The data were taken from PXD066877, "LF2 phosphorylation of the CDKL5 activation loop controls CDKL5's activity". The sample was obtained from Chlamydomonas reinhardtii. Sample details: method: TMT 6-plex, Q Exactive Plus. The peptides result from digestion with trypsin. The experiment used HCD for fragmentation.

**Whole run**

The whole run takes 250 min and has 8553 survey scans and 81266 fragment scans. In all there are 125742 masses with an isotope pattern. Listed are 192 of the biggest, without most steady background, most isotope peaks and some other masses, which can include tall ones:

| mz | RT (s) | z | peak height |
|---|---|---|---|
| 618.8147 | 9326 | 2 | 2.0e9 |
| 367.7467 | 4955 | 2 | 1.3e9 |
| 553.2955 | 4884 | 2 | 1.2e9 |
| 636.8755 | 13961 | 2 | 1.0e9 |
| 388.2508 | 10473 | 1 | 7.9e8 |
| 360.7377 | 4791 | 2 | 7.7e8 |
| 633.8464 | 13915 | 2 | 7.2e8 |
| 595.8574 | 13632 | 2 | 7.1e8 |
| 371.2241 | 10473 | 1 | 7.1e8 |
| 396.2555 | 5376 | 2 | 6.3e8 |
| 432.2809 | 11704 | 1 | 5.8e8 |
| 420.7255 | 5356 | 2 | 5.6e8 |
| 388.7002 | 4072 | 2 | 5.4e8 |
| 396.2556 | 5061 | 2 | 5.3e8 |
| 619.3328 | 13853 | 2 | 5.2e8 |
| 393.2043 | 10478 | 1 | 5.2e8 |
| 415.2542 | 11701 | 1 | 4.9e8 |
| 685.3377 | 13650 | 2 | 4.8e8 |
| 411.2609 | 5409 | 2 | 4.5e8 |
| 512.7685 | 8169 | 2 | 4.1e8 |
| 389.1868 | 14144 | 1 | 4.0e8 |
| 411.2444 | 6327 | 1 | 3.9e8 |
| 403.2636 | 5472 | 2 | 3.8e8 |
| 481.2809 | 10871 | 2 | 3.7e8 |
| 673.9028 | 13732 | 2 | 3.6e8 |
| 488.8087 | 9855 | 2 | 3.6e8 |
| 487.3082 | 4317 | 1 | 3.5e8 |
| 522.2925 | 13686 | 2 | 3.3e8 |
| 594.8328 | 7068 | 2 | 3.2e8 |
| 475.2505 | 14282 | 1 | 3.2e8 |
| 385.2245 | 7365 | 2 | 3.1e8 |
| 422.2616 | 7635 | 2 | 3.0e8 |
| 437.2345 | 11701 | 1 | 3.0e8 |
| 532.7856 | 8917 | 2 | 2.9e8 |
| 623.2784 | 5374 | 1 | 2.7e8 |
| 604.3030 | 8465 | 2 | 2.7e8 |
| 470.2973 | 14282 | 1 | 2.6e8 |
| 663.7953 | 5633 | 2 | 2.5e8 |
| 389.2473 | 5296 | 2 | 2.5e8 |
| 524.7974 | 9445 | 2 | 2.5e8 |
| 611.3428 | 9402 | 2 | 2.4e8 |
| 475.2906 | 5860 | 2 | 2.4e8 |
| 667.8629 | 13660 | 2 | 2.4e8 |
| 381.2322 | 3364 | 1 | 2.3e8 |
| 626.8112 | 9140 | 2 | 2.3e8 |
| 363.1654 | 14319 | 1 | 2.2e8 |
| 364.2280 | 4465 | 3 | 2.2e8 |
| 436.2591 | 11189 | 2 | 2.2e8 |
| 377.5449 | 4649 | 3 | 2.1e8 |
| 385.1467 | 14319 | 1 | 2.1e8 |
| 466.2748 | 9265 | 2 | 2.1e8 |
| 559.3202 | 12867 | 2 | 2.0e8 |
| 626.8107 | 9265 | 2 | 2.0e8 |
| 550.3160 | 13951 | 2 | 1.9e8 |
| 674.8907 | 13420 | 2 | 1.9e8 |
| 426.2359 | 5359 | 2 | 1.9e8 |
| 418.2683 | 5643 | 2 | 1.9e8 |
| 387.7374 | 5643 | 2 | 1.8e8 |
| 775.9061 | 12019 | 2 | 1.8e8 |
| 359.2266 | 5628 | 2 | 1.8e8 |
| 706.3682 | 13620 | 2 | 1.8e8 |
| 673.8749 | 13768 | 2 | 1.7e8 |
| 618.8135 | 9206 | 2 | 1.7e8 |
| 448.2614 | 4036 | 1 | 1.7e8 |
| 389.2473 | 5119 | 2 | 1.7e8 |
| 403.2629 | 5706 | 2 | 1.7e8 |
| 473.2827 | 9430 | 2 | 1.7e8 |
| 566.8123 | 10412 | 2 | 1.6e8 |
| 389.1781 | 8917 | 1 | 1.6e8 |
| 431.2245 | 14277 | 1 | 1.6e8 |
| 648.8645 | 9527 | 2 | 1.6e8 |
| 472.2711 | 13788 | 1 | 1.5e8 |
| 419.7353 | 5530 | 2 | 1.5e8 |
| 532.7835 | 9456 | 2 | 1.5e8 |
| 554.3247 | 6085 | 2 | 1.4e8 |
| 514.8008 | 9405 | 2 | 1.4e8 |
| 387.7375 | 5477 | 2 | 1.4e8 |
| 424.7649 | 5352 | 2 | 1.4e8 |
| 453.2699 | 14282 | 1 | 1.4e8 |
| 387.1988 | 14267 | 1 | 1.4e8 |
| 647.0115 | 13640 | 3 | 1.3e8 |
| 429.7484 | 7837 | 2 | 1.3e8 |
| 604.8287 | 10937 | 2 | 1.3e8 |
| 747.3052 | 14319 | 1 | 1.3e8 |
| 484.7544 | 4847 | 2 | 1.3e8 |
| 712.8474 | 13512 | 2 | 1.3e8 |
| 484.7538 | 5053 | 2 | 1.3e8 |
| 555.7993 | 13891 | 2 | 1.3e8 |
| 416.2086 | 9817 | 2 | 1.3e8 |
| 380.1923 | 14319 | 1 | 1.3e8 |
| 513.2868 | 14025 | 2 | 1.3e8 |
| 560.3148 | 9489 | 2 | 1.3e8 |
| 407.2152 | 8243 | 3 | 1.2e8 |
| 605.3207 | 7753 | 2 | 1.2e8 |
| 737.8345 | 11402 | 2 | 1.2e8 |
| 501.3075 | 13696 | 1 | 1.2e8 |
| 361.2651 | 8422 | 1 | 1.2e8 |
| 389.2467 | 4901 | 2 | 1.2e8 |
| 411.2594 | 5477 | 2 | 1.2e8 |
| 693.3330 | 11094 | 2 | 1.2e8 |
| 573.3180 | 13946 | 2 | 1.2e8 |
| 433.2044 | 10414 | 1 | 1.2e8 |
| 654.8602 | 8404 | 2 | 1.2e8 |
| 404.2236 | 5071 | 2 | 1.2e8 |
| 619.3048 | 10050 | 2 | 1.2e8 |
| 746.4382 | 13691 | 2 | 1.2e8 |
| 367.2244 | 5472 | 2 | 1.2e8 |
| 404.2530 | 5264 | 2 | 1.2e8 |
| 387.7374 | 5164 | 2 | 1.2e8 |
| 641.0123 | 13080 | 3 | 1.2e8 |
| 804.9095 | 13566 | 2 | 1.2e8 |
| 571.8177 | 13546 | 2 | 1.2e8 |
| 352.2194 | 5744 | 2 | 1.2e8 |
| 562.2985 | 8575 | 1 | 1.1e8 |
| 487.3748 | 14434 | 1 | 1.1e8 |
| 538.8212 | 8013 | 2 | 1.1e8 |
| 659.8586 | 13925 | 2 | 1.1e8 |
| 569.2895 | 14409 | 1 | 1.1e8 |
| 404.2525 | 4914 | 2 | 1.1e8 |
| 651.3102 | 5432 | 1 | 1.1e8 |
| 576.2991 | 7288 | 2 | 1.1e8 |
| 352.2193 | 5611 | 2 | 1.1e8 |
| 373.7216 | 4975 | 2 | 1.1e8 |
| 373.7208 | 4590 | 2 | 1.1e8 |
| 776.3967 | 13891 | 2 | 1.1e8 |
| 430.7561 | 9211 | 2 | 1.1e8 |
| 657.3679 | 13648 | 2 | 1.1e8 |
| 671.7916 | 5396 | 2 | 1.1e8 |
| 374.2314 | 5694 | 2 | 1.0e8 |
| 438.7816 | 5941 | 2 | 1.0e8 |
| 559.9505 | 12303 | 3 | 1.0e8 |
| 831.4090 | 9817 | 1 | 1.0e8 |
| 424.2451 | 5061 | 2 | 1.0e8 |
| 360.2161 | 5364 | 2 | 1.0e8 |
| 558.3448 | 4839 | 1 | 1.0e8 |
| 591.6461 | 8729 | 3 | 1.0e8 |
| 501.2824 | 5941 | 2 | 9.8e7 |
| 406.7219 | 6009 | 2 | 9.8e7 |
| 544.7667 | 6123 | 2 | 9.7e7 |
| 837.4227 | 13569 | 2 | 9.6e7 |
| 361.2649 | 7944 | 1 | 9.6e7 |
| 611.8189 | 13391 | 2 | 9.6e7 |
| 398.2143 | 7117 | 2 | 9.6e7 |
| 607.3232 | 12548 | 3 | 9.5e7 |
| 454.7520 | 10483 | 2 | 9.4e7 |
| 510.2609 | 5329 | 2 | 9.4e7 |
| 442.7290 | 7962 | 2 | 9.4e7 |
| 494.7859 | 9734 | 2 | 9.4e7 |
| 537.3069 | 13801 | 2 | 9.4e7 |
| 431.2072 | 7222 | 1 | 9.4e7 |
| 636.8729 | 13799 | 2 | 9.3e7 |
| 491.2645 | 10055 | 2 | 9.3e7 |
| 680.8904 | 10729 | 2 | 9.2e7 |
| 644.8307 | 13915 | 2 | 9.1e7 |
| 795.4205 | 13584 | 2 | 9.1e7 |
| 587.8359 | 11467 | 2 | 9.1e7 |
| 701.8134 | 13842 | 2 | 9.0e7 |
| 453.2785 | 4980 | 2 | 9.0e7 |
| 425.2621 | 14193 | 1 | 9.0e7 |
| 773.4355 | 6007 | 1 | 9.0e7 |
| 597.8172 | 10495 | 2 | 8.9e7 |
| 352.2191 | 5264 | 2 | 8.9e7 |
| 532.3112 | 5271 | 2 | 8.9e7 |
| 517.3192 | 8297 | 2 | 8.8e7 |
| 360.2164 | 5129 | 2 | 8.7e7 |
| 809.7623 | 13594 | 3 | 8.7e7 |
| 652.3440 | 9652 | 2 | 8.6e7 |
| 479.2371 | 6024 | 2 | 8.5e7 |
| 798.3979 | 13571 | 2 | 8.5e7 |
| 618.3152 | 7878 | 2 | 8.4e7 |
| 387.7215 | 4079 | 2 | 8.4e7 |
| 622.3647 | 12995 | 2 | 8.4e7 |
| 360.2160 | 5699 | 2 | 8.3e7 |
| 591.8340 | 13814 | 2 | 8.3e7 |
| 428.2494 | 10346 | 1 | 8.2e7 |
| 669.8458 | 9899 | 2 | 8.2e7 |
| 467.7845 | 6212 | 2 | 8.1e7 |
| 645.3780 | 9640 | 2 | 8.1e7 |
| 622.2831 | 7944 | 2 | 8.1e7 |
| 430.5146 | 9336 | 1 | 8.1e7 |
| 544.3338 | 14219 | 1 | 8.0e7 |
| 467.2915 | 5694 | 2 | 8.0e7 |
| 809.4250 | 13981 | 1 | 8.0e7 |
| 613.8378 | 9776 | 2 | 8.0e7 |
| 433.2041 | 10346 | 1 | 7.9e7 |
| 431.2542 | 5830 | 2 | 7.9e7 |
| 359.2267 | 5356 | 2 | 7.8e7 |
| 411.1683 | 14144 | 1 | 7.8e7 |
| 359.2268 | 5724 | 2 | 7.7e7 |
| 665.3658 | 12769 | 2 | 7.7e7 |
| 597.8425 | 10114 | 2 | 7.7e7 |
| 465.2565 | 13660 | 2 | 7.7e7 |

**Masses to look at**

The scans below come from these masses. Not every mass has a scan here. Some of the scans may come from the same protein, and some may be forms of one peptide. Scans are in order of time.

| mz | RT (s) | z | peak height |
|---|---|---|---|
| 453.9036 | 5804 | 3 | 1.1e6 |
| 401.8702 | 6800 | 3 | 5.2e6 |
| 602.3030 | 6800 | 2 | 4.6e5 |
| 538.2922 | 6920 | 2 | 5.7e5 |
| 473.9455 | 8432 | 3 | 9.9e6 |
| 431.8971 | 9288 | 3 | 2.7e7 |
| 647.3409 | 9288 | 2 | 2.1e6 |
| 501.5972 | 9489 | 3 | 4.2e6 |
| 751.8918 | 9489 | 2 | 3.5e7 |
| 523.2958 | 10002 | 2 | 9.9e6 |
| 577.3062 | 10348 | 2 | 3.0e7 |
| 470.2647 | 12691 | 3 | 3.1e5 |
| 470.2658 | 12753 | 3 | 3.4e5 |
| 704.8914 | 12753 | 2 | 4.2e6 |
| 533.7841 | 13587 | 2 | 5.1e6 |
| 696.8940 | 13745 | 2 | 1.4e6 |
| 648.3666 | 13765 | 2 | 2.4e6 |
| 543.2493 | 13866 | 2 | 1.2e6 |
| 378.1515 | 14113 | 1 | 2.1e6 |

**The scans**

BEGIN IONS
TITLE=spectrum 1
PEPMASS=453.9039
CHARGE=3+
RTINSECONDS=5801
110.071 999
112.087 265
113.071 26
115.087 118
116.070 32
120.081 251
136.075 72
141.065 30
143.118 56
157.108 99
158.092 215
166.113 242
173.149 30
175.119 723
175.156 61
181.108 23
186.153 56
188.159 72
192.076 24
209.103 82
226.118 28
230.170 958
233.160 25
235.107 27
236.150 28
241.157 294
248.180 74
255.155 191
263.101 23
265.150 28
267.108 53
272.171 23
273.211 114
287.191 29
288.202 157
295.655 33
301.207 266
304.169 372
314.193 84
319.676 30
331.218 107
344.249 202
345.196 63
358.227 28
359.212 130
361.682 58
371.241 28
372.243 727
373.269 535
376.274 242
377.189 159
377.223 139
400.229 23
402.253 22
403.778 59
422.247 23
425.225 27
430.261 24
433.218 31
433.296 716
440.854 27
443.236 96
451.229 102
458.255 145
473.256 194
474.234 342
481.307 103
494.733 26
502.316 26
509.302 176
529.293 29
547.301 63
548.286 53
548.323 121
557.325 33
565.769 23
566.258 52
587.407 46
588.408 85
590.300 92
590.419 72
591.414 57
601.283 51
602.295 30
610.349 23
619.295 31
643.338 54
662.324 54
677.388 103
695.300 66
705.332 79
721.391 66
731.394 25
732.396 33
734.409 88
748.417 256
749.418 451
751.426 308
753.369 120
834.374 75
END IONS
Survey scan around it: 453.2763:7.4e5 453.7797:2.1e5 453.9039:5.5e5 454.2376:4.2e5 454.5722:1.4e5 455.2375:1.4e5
Ions assigned:
110.071  imm(H)
112.087  imm(R-NH3)
120.081  imm(F)
157.108  y1-H2O
158.092  y1-NH3
166.113  y2++
175.119  y1
181.108  internal AH-CO
209.103  internal AH
230.170  cleaved tag
235.107  internal DF-CO
255.155  b3++
263.101  internal DF
267.108  internal HE
273.211  a1
295.655  y4-NH3++
301.207  b1
304.169  y4++
314.193  y2-NH3
319.676  b4++
331.218  y2
344.249  a2
361.682  y5++
372.243  b2
377.189  b5++
433.218  internal FER
443.236  y3-NH3
481.307  a3
494.733  y7++
509.302  b3
590.300  y4-NH3
705.332  y5-NH3
753.369  b5
834.374  y6-NH3
Assignment: [+229.1629]-AAHEDFERR (prob. 0.99)

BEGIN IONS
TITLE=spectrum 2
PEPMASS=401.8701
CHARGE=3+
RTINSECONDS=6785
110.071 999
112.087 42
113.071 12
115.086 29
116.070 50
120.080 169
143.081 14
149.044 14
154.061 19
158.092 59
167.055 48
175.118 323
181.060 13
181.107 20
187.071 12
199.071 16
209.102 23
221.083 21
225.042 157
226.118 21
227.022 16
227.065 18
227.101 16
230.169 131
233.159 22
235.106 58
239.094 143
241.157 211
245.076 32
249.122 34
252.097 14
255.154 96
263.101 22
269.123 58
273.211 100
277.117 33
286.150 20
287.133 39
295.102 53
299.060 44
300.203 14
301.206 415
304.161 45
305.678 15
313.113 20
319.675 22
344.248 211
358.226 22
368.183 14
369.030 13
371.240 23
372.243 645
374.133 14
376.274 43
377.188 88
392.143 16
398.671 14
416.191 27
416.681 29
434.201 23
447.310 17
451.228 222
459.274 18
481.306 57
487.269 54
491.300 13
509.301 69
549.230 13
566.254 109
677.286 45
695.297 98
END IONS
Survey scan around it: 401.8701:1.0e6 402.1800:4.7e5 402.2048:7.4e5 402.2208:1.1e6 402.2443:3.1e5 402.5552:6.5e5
Relative to scan 1, the neutral mass is about 156.10 Da lighter. Shared peaks include that scan's b1, b2, b3, b3++, b4++, b5++ and y1. Moved by the same mass, divided by the ion's charge: scan 1's y4++ to 226.118 (y3++ here), y7++ to 416.681 (y6++ here).
Ions assigned:
110.071  imm(H)
112.087  imm(R-NH3)
120.080  imm(F)
158.092  y1-NH3
175.118  y1
181.107  internal AH-CO
209.102  internal AH
226.118  y3++
227.065  internal ED-H2O
230.169  cleaved tag
235.106  internal DF-CO
245.076  internal ED
249.122  internal FE-CO
255.154  b3++
263.101  internal DF
273.211  a1
277.117  internal FE
286.150  y2-H2O
287.133  y2-NH3
301.206  b1
304.161  y2
319.675  b4++
344.248  a2
368.183  b5-H2O++
372.243  b2
374.133  internal EDF-H2O
377.188  b5++
392.143  internal EDF
416.681  y6++
434.201  y3-NH3
451.228  y3
481.306  a3
509.301  b3
549.230  y4-NH3
566.254  y4
677.286  y5-H2O
695.297  y5
Assignment: [+229.1629]-AAHEDFER (prob. 0.99)

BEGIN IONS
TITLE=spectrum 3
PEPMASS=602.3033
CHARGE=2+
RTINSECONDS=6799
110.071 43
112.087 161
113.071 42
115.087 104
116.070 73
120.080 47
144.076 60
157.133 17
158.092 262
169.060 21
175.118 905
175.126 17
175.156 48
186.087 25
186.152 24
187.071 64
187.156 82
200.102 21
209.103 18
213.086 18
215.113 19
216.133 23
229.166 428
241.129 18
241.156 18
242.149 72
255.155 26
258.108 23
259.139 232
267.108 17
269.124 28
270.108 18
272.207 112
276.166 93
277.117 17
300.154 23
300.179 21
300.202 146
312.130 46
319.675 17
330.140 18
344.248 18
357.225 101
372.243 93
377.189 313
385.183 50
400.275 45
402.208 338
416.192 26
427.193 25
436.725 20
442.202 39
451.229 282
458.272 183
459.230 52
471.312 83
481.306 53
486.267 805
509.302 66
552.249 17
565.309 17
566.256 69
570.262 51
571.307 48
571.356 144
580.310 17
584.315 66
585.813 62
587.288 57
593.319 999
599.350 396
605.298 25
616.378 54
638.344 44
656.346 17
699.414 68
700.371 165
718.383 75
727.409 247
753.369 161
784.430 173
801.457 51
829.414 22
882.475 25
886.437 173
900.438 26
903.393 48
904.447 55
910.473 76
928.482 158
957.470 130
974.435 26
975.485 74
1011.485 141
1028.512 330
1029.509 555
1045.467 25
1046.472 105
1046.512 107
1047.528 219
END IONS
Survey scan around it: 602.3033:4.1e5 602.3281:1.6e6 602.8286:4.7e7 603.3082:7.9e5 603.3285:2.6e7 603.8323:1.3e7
The same neutral mass as scan 2, in a different charge state and at about the same time. Shared peaks include that scan's b2, b3, b4++, b5++, y1, y3 and y4.
Ions assigned:
110.071  imm(H)
112.087  imm(R-NH3)
120.080  imm(F)
158.092  y1-NH3
175.118  y1
319.675  b4++
344.248  a2
372.243  b2
377.189  b5++
451.229  y3
481.306  a3
509.302  b3
566.256  y4
638.344  b4
753.369  b5
900.438  b6
903.393  y7
Assignment: [+229.1629]-AAHEDFER (prob. 0.99)

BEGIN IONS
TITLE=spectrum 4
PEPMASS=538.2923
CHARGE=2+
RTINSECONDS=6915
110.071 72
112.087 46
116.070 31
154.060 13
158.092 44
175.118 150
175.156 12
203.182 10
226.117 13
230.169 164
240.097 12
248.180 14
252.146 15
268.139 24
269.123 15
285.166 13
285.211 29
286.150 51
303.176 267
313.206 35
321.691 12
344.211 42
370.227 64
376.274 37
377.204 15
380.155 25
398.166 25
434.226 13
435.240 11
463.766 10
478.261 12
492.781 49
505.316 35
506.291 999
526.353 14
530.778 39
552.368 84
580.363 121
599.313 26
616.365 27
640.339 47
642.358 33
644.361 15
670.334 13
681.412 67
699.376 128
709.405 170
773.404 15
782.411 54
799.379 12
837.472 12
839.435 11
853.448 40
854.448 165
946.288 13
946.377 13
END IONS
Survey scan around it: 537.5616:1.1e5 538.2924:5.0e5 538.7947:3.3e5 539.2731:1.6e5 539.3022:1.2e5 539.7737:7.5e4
Ions assigned:
112.087  imm(R-NH3)
158.092  y1-NH3
175.118  y1
230.169  cleaved tag
285.166  y2-H2O
286.150  y2-NH3
303.176  y2
370.227  b2-CH4SO
377.204  b1
434.226  b2
506.291  p-CH4SO++
580.363  b4-CH4SO
616.365  a4
642.358  y5
644.361  b4
699.376  y6
709.405  b5-CH4SO
773.404  b5
Assignment: [+229.1629]-M[+15.9949]GPIEQR (prob. 0.99)

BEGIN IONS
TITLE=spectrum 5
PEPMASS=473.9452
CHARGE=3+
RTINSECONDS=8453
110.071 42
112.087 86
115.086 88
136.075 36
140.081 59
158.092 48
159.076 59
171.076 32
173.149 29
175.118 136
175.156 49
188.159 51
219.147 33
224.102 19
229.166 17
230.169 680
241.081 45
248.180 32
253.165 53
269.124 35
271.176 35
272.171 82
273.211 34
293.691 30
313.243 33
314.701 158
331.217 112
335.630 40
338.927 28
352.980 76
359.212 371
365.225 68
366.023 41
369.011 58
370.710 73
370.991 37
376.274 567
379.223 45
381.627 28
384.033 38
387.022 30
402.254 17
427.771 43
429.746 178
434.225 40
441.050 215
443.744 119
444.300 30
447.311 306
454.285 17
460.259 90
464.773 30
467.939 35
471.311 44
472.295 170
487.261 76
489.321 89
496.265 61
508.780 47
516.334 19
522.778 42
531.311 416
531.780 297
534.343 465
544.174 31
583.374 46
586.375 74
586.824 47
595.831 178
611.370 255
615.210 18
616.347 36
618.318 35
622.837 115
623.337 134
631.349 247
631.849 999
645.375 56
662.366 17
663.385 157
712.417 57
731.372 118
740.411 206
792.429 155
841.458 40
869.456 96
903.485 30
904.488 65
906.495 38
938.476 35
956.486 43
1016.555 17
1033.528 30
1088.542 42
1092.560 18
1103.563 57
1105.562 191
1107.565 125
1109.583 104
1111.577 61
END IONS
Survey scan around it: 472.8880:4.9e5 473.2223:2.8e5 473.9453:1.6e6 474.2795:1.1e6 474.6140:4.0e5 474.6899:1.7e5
Ions assigned:
112.087  imm(R-NH3)
230.169  cleaved tag
314.701  b3++
331.217  a1
359.212  b1
370.710  b4-NH3++
376.274  y1
379.223  b4++
443.744  b5++
444.300  a2
447.311  y2
454.285  b2-H2O
467.939  p-H2O+++
472.295  b2
487.261  b6++
516.334  y3-H2O
522.778  b7++
531.311  y7++
534.343  y3
611.370  b3-NH3
645.375  y4-H2O
663.385  y4
740.411  b4-NH3
792.429  y5
869.456  b5-NH3
956.486  b6-NH3
Assignment: [+229.1629]-ELREESAK[+229.1629] (prob. 0.99)

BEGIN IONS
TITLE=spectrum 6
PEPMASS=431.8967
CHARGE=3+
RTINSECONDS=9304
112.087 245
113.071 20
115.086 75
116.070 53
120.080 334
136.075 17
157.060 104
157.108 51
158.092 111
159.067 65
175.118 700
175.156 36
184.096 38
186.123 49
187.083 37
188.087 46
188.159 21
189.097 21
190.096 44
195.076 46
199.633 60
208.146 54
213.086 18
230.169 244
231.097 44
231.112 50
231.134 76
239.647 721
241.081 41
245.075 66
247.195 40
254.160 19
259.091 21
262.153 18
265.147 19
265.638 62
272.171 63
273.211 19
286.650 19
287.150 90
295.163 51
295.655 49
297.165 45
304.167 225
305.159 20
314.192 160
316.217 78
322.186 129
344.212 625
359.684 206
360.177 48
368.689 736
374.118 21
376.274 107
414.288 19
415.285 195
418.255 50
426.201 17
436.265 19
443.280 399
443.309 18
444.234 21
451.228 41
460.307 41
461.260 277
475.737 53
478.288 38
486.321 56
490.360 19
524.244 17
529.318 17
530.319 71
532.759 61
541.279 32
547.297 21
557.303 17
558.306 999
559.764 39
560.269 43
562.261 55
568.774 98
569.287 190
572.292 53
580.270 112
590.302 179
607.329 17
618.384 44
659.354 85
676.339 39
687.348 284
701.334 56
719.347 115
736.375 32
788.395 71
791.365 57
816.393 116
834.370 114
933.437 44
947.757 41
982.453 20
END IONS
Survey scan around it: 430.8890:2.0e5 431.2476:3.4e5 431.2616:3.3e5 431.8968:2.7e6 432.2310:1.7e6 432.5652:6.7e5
Ions assigned:
112.087  imm(R-NH3)
120.080  imm(F)
157.108  y1-H2O
158.092  y1-NH3
175.118  y1
230.169  cleaved tag
231.097  internal EE-CO
231.134  y3-NH3++
239.647  y3++
241.081  internal EE-H2O
245.075  internal DE
259.091  internal EE
295.163  y4-H2O++
295.655  y4-NH3++
304.167  y4++
314.192  y2-NH3
316.217  a1
344.212  b1
359.684  y5-H2O++
360.177  y5-NH3++
368.689  y5++
374.118  internal DEE
415.285  a2
426.201  y6++
443.280  b2
461.260  y3-NH3
475.737  y7++
478.288  y3
541.279  b3-NH3
558.306  b3
562.261  internal EEFR
590.302  y4-NH3
607.329  y4
659.354  a4
687.348  b4
719.347  y5-NH3
736.375  y5
788.395  a5
816.393  b5
834.370  y6-NH3
933.437  y7-NH3
Assignment: [+229.1629]-NVDEEFRR (prob. 0.99)

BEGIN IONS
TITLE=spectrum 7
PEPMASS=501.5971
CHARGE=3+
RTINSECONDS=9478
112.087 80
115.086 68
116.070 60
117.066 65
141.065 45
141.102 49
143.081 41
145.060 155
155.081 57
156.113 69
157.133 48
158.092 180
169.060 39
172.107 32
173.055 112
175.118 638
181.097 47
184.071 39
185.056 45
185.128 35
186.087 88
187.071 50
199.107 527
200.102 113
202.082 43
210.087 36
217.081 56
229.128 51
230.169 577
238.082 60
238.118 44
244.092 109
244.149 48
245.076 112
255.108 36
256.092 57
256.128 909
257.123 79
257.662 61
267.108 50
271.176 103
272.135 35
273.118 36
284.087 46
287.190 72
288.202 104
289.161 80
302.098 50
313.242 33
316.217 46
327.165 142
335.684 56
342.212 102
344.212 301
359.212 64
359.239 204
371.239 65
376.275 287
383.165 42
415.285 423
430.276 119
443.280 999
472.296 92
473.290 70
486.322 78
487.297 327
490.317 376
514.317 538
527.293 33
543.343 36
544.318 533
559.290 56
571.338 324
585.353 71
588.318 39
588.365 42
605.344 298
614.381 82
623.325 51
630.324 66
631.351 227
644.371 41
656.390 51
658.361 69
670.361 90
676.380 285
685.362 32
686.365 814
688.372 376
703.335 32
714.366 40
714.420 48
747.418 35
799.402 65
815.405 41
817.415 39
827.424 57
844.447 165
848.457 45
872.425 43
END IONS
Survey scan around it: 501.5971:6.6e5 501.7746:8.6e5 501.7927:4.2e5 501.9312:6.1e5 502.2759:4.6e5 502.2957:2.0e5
Ions assigned:
112.087  imm(R-NH3)
115.086  internal AA-CO
117.066  internal GS-CO
143.081  internal AA
145.060  internal GS
157.133  internal AL-CO
158.092  y1-NH3
169.060  internal EG-H2O
173.055  internal GD
175.118  y1
184.071  internal GSG-H2O
185.128  internal AL
186.087  internal GGA
187.071  internal EG
200.102  internal GAA
202.082  internal GSG
217.081  internal DE-CO
230.169  cleaved tag
244.092  internal AGD
245.076  internal DE
257.123  internal GGAA
271.176  y2-NH3
273.118  internal SGGA
284.087  internal GDE-H2O
287.190  b1
288.202  y2
302.098  internal GDE
316.217  a2
335.684  y8-H2O++
342.212  y3-NH3
344.212  b2
359.239  y3
415.285  a3
430.276  y4
443.280  b3
486.322  a4
487.297  y5
514.317  b4
527.293  y6-NH3
543.343  a5
544.318  y6
571.338  b5
631.351  y7
670.361  y8-H2O
686.365  b6
688.372  y8
799.402  y9-H2O
815.405  b7
817.415  y9
872.425  b8
Assignment: [+229.1629]-GGVAGDEGSGGAALR (prob. 0.99)

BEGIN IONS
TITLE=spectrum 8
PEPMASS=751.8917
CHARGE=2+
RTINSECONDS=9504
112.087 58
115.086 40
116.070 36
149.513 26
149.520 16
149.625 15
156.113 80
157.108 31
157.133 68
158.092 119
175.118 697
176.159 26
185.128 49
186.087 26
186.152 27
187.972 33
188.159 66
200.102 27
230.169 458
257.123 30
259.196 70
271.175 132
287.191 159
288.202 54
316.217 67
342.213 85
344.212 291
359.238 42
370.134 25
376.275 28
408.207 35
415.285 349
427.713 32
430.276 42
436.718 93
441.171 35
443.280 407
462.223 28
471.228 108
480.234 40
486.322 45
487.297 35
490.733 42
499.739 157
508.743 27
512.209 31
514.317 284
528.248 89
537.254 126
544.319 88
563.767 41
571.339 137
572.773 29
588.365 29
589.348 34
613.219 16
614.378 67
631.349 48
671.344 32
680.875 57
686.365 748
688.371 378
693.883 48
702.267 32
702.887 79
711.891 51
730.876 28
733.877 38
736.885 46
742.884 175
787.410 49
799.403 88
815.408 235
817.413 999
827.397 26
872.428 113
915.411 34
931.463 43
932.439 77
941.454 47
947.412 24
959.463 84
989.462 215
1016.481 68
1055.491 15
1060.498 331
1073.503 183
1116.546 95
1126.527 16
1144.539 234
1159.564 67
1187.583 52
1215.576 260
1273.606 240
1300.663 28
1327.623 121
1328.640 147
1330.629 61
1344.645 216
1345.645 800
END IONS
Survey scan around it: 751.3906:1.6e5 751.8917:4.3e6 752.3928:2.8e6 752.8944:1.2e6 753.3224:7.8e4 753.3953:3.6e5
Same neutral mass as scan 7, in a different charge state and at about the same time. Recurring here: scan 7's y2, y3, y4, y5, y6, y7, y8 and y9.
Ions assigned:
112.087  imm(R-NH3)
157.108  y1-H2O
157.133  internal AL-CO
158.092  y1-NH3
175.118  y1
185.128  internal AL
186.087  internal GGA
200.102  internal GAA
230.169  cleaved tag
257.123  internal GGAA
259.196  a1
271.175  y2-NH3
287.191  b1
288.202  y2
316.217  a2
342.213  y3-NH3
344.212  b2
359.238  y3
415.285  a3
430.276  y4
443.280  b3
486.322  a4
487.297  y5
514.317  b4
544.319  y6
571.339  b5
631.349  y7
671.344  y8-NH3
686.365  b6
688.371  y8
742.884  p-H2O++
787.410  a7
799.403  y9-H2O
815.408  b7
817.413  y9
872.428  b8
915.411  y10-NH3
931.463  a9
932.439  y10
941.454  b9-H2O
959.463  b9
989.462  y11
1016.481  b10
1055.491  b11-H2O
1060.498  y12
1073.503  b11
1116.546  a12
1126.527  b12-H2O
1144.539  b12
1159.564  y13
1187.583  a13
1215.576  b13
Assignment: [+229.1629]-GGVAGDEGSGGAALR (prob. 0.99)

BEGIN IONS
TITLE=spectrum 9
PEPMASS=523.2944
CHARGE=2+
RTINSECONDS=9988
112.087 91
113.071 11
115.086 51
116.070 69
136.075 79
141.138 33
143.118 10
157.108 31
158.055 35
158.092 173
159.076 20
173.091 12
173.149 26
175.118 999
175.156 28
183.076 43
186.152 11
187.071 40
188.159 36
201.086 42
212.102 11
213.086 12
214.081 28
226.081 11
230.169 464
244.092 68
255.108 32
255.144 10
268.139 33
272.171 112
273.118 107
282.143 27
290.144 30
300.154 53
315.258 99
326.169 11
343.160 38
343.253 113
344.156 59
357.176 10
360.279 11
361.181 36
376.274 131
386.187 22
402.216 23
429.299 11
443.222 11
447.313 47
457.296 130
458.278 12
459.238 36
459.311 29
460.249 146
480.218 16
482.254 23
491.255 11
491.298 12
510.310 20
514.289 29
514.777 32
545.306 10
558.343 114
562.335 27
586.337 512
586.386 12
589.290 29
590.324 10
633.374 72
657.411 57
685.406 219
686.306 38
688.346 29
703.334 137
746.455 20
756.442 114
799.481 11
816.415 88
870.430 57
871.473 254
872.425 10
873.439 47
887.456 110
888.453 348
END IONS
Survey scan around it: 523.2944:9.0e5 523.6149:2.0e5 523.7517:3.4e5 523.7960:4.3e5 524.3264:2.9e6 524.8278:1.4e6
Ions assigned:
112.087  imm(R-NH3)
157.108  y1-H2O
158.092  y1-NH3
159.076  internal AD-CO
175.118  y1
187.071  internal AD
226.081  internal NE-H2O
230.169  cleaved tag
244.092  internal NE
273.118  y2-NH3
282.143  internal EVA-H2O
290.144  y2
300.154  internal EVA
315.258  a1
343.160  internal NEV
343.253  b1
344.156  y3-NH3
361.181  y3
429.299  a2
443.222  y4-NH3
457.296  b2
460.249  y4
514.289  p-H2O++
514.777  p-NH3++
558.343  a3
586.337  b3
589.290  y5
657.411  a4
685.406  b4
686.306  y6-NH3
703.334  y6
756.442  b5
871.473  b6
Assignment: [+229.1629]-LNEVADR (prob. 0.99)

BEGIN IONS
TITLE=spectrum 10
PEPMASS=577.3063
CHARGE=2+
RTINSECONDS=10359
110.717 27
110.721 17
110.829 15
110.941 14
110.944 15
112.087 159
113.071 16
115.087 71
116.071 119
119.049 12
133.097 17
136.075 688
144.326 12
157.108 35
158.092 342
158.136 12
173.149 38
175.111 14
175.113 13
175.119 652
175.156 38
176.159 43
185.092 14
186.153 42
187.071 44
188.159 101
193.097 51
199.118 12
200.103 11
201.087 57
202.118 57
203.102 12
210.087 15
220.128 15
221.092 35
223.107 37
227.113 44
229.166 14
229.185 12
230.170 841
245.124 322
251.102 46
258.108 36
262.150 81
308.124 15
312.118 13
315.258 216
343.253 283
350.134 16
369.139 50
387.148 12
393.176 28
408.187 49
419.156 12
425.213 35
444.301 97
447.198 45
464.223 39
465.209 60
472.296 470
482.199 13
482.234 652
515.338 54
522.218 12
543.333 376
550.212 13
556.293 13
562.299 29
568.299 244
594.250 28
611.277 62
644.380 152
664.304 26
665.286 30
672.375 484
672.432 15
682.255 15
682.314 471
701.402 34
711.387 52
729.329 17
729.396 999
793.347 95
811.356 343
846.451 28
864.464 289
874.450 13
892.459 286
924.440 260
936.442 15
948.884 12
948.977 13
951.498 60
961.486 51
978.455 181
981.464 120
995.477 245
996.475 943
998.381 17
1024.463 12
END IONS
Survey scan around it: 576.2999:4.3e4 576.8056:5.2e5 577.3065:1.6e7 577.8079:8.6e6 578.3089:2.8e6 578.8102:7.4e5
Ions assigned:
112.087  imm(R-NH3)
136.075  imm(Y)
157.108  y1-H2O
158.092  y1-NH3
175.119  y1
187.071  internal EG
193.097  internal GY-CO
201.087  internal EA
221.092  internal GY
223.107  internal YS-CO
230.170  cleaved tag
245.124  y2-NH3
251.102  internal YS
258.108  internal AEG
262.150  y2
308.124  internal GYS
315.258  a1
343.253  b1
350.134  internal EGY
387.148  internal EAEG
408.187  y3-NH3
425.213  y3
444.301  a2
464.223  y4-H2O
465.209  y4-NH3
472.296  b2
482.234  y4
515.338  a3
543.333  b3
568.299  p-H2O++
594.250  y5-NH3
611.277  y5
644.380  a4
664.304  y6-H2O
665.286  y6-NH3
672.375  b4
682.314  y6
701.402  a5
711.387  b5-H2O
729.396  b5
793.347  y7-H2O
811.356  y7
864.464  a6
874.450  b6-H2O
892.459  b6
961.486  b7-H2O
Assignment: [+229.1629]-LEAEGYSR (prob. 0.99)

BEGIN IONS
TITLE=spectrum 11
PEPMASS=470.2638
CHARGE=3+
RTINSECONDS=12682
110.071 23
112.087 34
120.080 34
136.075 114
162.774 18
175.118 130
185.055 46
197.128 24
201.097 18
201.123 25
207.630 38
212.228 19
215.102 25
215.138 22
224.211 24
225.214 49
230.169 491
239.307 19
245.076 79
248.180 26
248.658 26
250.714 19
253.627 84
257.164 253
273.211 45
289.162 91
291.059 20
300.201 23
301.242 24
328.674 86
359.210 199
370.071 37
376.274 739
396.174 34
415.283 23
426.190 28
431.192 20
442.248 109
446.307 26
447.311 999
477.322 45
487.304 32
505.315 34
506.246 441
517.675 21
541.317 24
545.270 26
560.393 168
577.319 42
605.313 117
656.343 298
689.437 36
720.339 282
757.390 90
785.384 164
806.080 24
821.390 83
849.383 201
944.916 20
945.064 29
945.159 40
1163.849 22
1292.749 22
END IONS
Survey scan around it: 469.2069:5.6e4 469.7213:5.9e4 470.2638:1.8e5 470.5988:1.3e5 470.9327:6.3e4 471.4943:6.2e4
Ions assigned:
215.102  internal VD
230.169  cleaved tag
245.076  internal DE
359.210  b1
376.274  y1
442.248  b2-CH4SO
447.311  y2
506.246  b2
541.317  b3-CH4SO
560.393  y3
577.319  a3
605.313  b3
656.343  b4-CH4SO
689.437  y4
720.339  b4
785.384  b5-CH4SO
821.390  a5
849.383  b5
Assignment: [+229.1629]-EM[+15.9949]VDELAK[+229.1629] (prob. 0.99)

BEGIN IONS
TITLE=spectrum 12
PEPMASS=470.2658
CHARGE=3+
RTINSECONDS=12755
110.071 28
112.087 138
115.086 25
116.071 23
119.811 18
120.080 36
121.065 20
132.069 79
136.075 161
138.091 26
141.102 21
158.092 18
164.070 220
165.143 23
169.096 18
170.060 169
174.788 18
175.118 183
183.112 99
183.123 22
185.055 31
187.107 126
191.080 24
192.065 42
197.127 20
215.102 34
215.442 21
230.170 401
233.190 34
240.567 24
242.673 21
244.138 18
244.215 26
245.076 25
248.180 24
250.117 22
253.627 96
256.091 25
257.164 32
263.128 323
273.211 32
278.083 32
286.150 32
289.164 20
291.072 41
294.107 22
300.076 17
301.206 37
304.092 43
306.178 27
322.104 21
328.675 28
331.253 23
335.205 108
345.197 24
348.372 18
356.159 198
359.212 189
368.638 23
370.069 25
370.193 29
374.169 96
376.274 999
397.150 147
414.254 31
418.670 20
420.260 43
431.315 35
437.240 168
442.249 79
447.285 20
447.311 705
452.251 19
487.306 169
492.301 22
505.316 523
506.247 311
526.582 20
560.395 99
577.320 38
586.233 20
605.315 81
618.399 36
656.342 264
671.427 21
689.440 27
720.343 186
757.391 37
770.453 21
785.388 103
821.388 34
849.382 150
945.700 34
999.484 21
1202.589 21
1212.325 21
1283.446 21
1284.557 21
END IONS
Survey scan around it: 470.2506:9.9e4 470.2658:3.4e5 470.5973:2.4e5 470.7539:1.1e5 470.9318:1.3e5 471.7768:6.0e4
The same precursor as scan 11. Recurring here: scan 11's b2, b3, b4, b5, y1, y2, y3 and y4.
Ions assigned:
230.170  cleaved tag
359.212  b1
376.274  y1
442.249  b2-CH4SO
447.311  y2
506.247  b2
560.395  y3
577.320  a3
605.315  b3
656.342  b4-CH4SO
671.427  y4-H2O
689.440  y4
720.343  b4
785.388  b5-CH4SO
821.388  a5
849.382  b5
Assignment: [+229.1629]-EM[+15.9949]VDELAK[+229.1629] (prob. 0.99)

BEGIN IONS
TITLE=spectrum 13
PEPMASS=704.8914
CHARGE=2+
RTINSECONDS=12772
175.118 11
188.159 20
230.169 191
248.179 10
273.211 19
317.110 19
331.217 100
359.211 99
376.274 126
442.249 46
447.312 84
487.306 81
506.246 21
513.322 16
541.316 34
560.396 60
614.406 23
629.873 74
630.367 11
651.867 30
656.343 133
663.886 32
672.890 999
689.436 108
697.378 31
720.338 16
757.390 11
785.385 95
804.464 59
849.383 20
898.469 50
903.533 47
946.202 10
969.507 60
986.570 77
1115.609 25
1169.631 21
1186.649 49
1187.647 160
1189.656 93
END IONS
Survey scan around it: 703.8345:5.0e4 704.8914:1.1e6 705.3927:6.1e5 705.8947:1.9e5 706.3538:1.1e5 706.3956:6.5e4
The same neutral mass as scan 11, in a different charge state, but 2 min later. The peaks in common include that scan's b1, b2, b4, b5, y1, y2, y3 and y4.
Ions assigned:
230.169  cleaved tag
331.217  a1
359.211  b1
376.274  y1
442.249  b2-CH4SO
447.312  y2
506.246  b2
541.316  b3-CH4SO
560.396  y3
656.343  b4-CH4SO
672.890  p-CH4SO++
689.436  y4
720.338  b4
785.385  b5-CH4SO
804.464  y5
849.383  b5
898.469  b6-CH4SO
903.533  y6
969.507  b7-CH4SO
986.570  y7-CH4SO
Assignment: [+229.1629]-EM[+15.9949]VDELAK[+229.1629] (prob. 0.99)

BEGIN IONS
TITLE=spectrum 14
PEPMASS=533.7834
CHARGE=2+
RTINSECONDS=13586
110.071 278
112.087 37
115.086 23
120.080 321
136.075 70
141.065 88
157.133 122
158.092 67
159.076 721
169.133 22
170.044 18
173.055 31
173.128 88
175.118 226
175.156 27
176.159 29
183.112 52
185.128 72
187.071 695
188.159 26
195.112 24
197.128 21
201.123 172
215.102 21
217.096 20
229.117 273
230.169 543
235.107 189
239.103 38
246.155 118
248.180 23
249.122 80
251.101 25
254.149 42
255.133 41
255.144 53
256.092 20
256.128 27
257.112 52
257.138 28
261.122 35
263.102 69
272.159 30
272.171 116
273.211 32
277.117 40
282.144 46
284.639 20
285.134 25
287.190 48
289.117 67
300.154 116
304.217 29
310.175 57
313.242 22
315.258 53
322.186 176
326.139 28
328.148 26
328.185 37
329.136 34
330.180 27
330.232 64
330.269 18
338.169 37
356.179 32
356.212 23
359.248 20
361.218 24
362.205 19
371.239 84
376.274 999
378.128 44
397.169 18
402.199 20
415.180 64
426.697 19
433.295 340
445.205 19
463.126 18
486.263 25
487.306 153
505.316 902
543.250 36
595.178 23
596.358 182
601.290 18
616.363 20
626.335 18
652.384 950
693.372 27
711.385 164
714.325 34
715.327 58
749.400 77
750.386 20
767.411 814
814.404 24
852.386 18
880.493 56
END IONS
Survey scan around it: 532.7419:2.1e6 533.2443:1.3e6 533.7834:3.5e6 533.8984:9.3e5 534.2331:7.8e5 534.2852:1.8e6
Ions assigned:
120.080  imm(F)
157.133  internal AL-CO
159.076  a2
185.128  internal AL
187.071  b2
201.123  internal LD-CO
229.117  internal LD
230.169  cleaved tag
235.107  internal DF-CO
249.122  internal FE-CO
263.102  internal DF
272.159  a3
277.117  internal FE
282.144  b3-H2O
300.154  b3
359.248  y1-NH3
376.274  y1
397.169  b4-H2O
415.180  b4
487.306  y2-H2O
505.316  y2
652.384  y3
749.400  y4-H2O
750.386  y4-NH3
767.411  y4
880.493  y5
Assignment: DALDFEK[+229.1629] (prob. 0.98)

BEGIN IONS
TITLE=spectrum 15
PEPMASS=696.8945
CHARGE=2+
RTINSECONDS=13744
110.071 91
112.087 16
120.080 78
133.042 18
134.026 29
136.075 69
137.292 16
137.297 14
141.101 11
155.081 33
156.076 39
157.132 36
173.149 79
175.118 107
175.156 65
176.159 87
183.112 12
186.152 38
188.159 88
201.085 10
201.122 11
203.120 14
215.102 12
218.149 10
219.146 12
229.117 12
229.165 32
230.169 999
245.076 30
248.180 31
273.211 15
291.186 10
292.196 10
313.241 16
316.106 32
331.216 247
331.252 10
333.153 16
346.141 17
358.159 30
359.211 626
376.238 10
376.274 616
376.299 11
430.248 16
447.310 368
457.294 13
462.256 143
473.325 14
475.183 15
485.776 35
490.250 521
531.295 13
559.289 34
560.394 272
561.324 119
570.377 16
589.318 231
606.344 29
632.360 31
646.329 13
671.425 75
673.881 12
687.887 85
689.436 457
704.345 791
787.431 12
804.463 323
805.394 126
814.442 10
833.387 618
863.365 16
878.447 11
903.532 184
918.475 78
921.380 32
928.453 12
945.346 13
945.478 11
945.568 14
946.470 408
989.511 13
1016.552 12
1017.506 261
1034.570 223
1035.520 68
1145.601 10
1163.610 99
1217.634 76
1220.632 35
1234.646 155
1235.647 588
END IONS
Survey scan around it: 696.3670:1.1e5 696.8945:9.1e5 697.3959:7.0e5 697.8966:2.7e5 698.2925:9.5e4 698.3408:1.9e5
Against scan 13, the neutral mass is about 15.99 Da lighter. The peaks in common include that scan's b1, y1, y2, y3, y4, y5 and y6. Moved by the same mass: scan 13's b2 to 490.250, b4 to 704.345, b5 to 833.387.
Ions assigned:
215.102  internal VD
230.169  cleaved tag
245.076  internal DE
331.216  a1
346.141  internal MVD
358.159  internal DEL
359.211  b1
376.274  y1
447.310  y2
462.256  a2
475.183  internal MVDE
490.250  b2
560.394  y3
561.324  a3
589.318  b3
671.425  y4-H2O
687.887  p-H2O++
689.436  y4
704.345  b4
787.431  y5-NH3
804.463  y5
805.394  a5
833.387  b5
903.532  y6
918.475  a6
928.453  b6-H2O
946.470  b6
989.511  a7
1016.552  y7-H2O
1017.506  b7
1034.570  y7
Assignment: [+229.1629]-EMVDELAK[+229.1629] (prob. 0.99)

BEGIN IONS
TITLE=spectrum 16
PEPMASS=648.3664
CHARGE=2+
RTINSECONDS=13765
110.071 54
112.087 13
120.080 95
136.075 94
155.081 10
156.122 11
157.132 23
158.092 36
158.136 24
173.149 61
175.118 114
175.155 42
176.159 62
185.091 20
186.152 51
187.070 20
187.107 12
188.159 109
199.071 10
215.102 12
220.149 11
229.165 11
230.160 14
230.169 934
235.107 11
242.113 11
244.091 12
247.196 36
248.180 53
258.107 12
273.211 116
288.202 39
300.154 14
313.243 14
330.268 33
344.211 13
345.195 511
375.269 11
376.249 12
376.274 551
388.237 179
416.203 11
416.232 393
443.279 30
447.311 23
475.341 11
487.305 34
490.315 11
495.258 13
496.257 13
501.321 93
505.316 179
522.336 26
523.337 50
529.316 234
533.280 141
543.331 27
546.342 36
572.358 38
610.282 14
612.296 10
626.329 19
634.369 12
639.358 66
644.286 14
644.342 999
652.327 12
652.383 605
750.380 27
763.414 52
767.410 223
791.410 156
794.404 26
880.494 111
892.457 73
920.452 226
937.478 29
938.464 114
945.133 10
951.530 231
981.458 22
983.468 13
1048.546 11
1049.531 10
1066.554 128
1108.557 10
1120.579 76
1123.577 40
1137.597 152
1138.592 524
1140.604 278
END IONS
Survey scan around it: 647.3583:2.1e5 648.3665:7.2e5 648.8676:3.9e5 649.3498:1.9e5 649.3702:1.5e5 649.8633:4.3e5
Against scan 14, the neutral mass is about 229.17 Da heavier. Recurring here: that scan's y1, y2, y3, y4 and y5. Shifted by that mass: scan 14's b2 to 416.232, b3 to 529.316, b4 to 644.342.
Ions assigned:
120.080  imm(F)
230.169  cleaved tag
300.154  internal ALD
345.195  b1
376.274  y1
388.237  a2
416.232  b2
487.305  y2-H2O
501.321  a3
505.316  y2
529.316  b3
626.329  b4-H2O
634.369  y3-H2O
639.358  p-H2O++
644.342  b4
652.383  y3
750.380  y4-NH3
763.414  a5
767.410  y4
791.410  b5
880.494  y5
892.457  a6
920.452  b6
951.530  y6
Assignment: [+229.1629]-DALDFEK[+229.1629] (prob. 0.99)

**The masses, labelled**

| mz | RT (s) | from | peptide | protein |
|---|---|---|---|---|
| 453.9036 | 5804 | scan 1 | [+229.1629]-AAHEDFERR | DHC1B |
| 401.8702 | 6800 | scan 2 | [+229.1629]-AAHEDFER | DHC1B |
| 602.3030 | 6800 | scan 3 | [+229.1629]-AAHEDFER | DHC1B |
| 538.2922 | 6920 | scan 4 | [+229.1629]-M[+15.9949]GPIEQR | DHC1B |
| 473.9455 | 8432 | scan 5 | [+229.1629]-ELREESAK[+229.1629] | DHC1B |
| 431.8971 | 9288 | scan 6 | [+229.1629]-NVDEEFRR | DHC1B |
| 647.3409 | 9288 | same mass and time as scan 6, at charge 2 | [+229.1629]-NVDEEFRR | DHC1B |
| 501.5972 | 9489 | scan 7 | [+229.1629]-GGVAGDEGSGGAALR | DHC1B |
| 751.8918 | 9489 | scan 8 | [+229.1629]-GGVAGDEGSGGAALR | DHC1B |
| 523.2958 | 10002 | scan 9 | [+229.1629]-LNEVADR | DHC1B |
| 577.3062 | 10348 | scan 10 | [+229.1629]-LEAEGYSR | DHC1B |
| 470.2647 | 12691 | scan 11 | [+229.1629]-EM[+15.9949]VDELAK[+229.1629] | DHC1B |
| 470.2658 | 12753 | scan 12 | [+229.1629]-EM[+15.9949]VDELAK[+229.1629] | DHC1B |
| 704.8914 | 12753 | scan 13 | [+229.1629]-EM[+15.9949]VDELAK[+229.1629] | DHC1B |
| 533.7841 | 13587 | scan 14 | DALDFEK[+229.1629] | DHC1B |
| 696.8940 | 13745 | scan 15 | [+229.1629]-EMVDELAK[+229.1629] | DHC1B |
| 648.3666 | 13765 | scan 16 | [+229.1629]-DALDFEK[+229.1629] | DHC1B |
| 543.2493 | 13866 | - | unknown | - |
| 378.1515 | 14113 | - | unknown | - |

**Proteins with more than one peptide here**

- Scans 1, 2, 3, 4, 5, 6, 7, 8, 9, 10, 11, 12, 13, 14, 15 and 16: 10 peptides of Cytoplasmic dynein 2 heavy chain 1 (DHC1B, Q9SMH5). These scans cover residues 366-373, 410-425, 559-573, 697-703, 731-737, 785-792, 1148-1155 and 1433-1440 of its 4334 residues.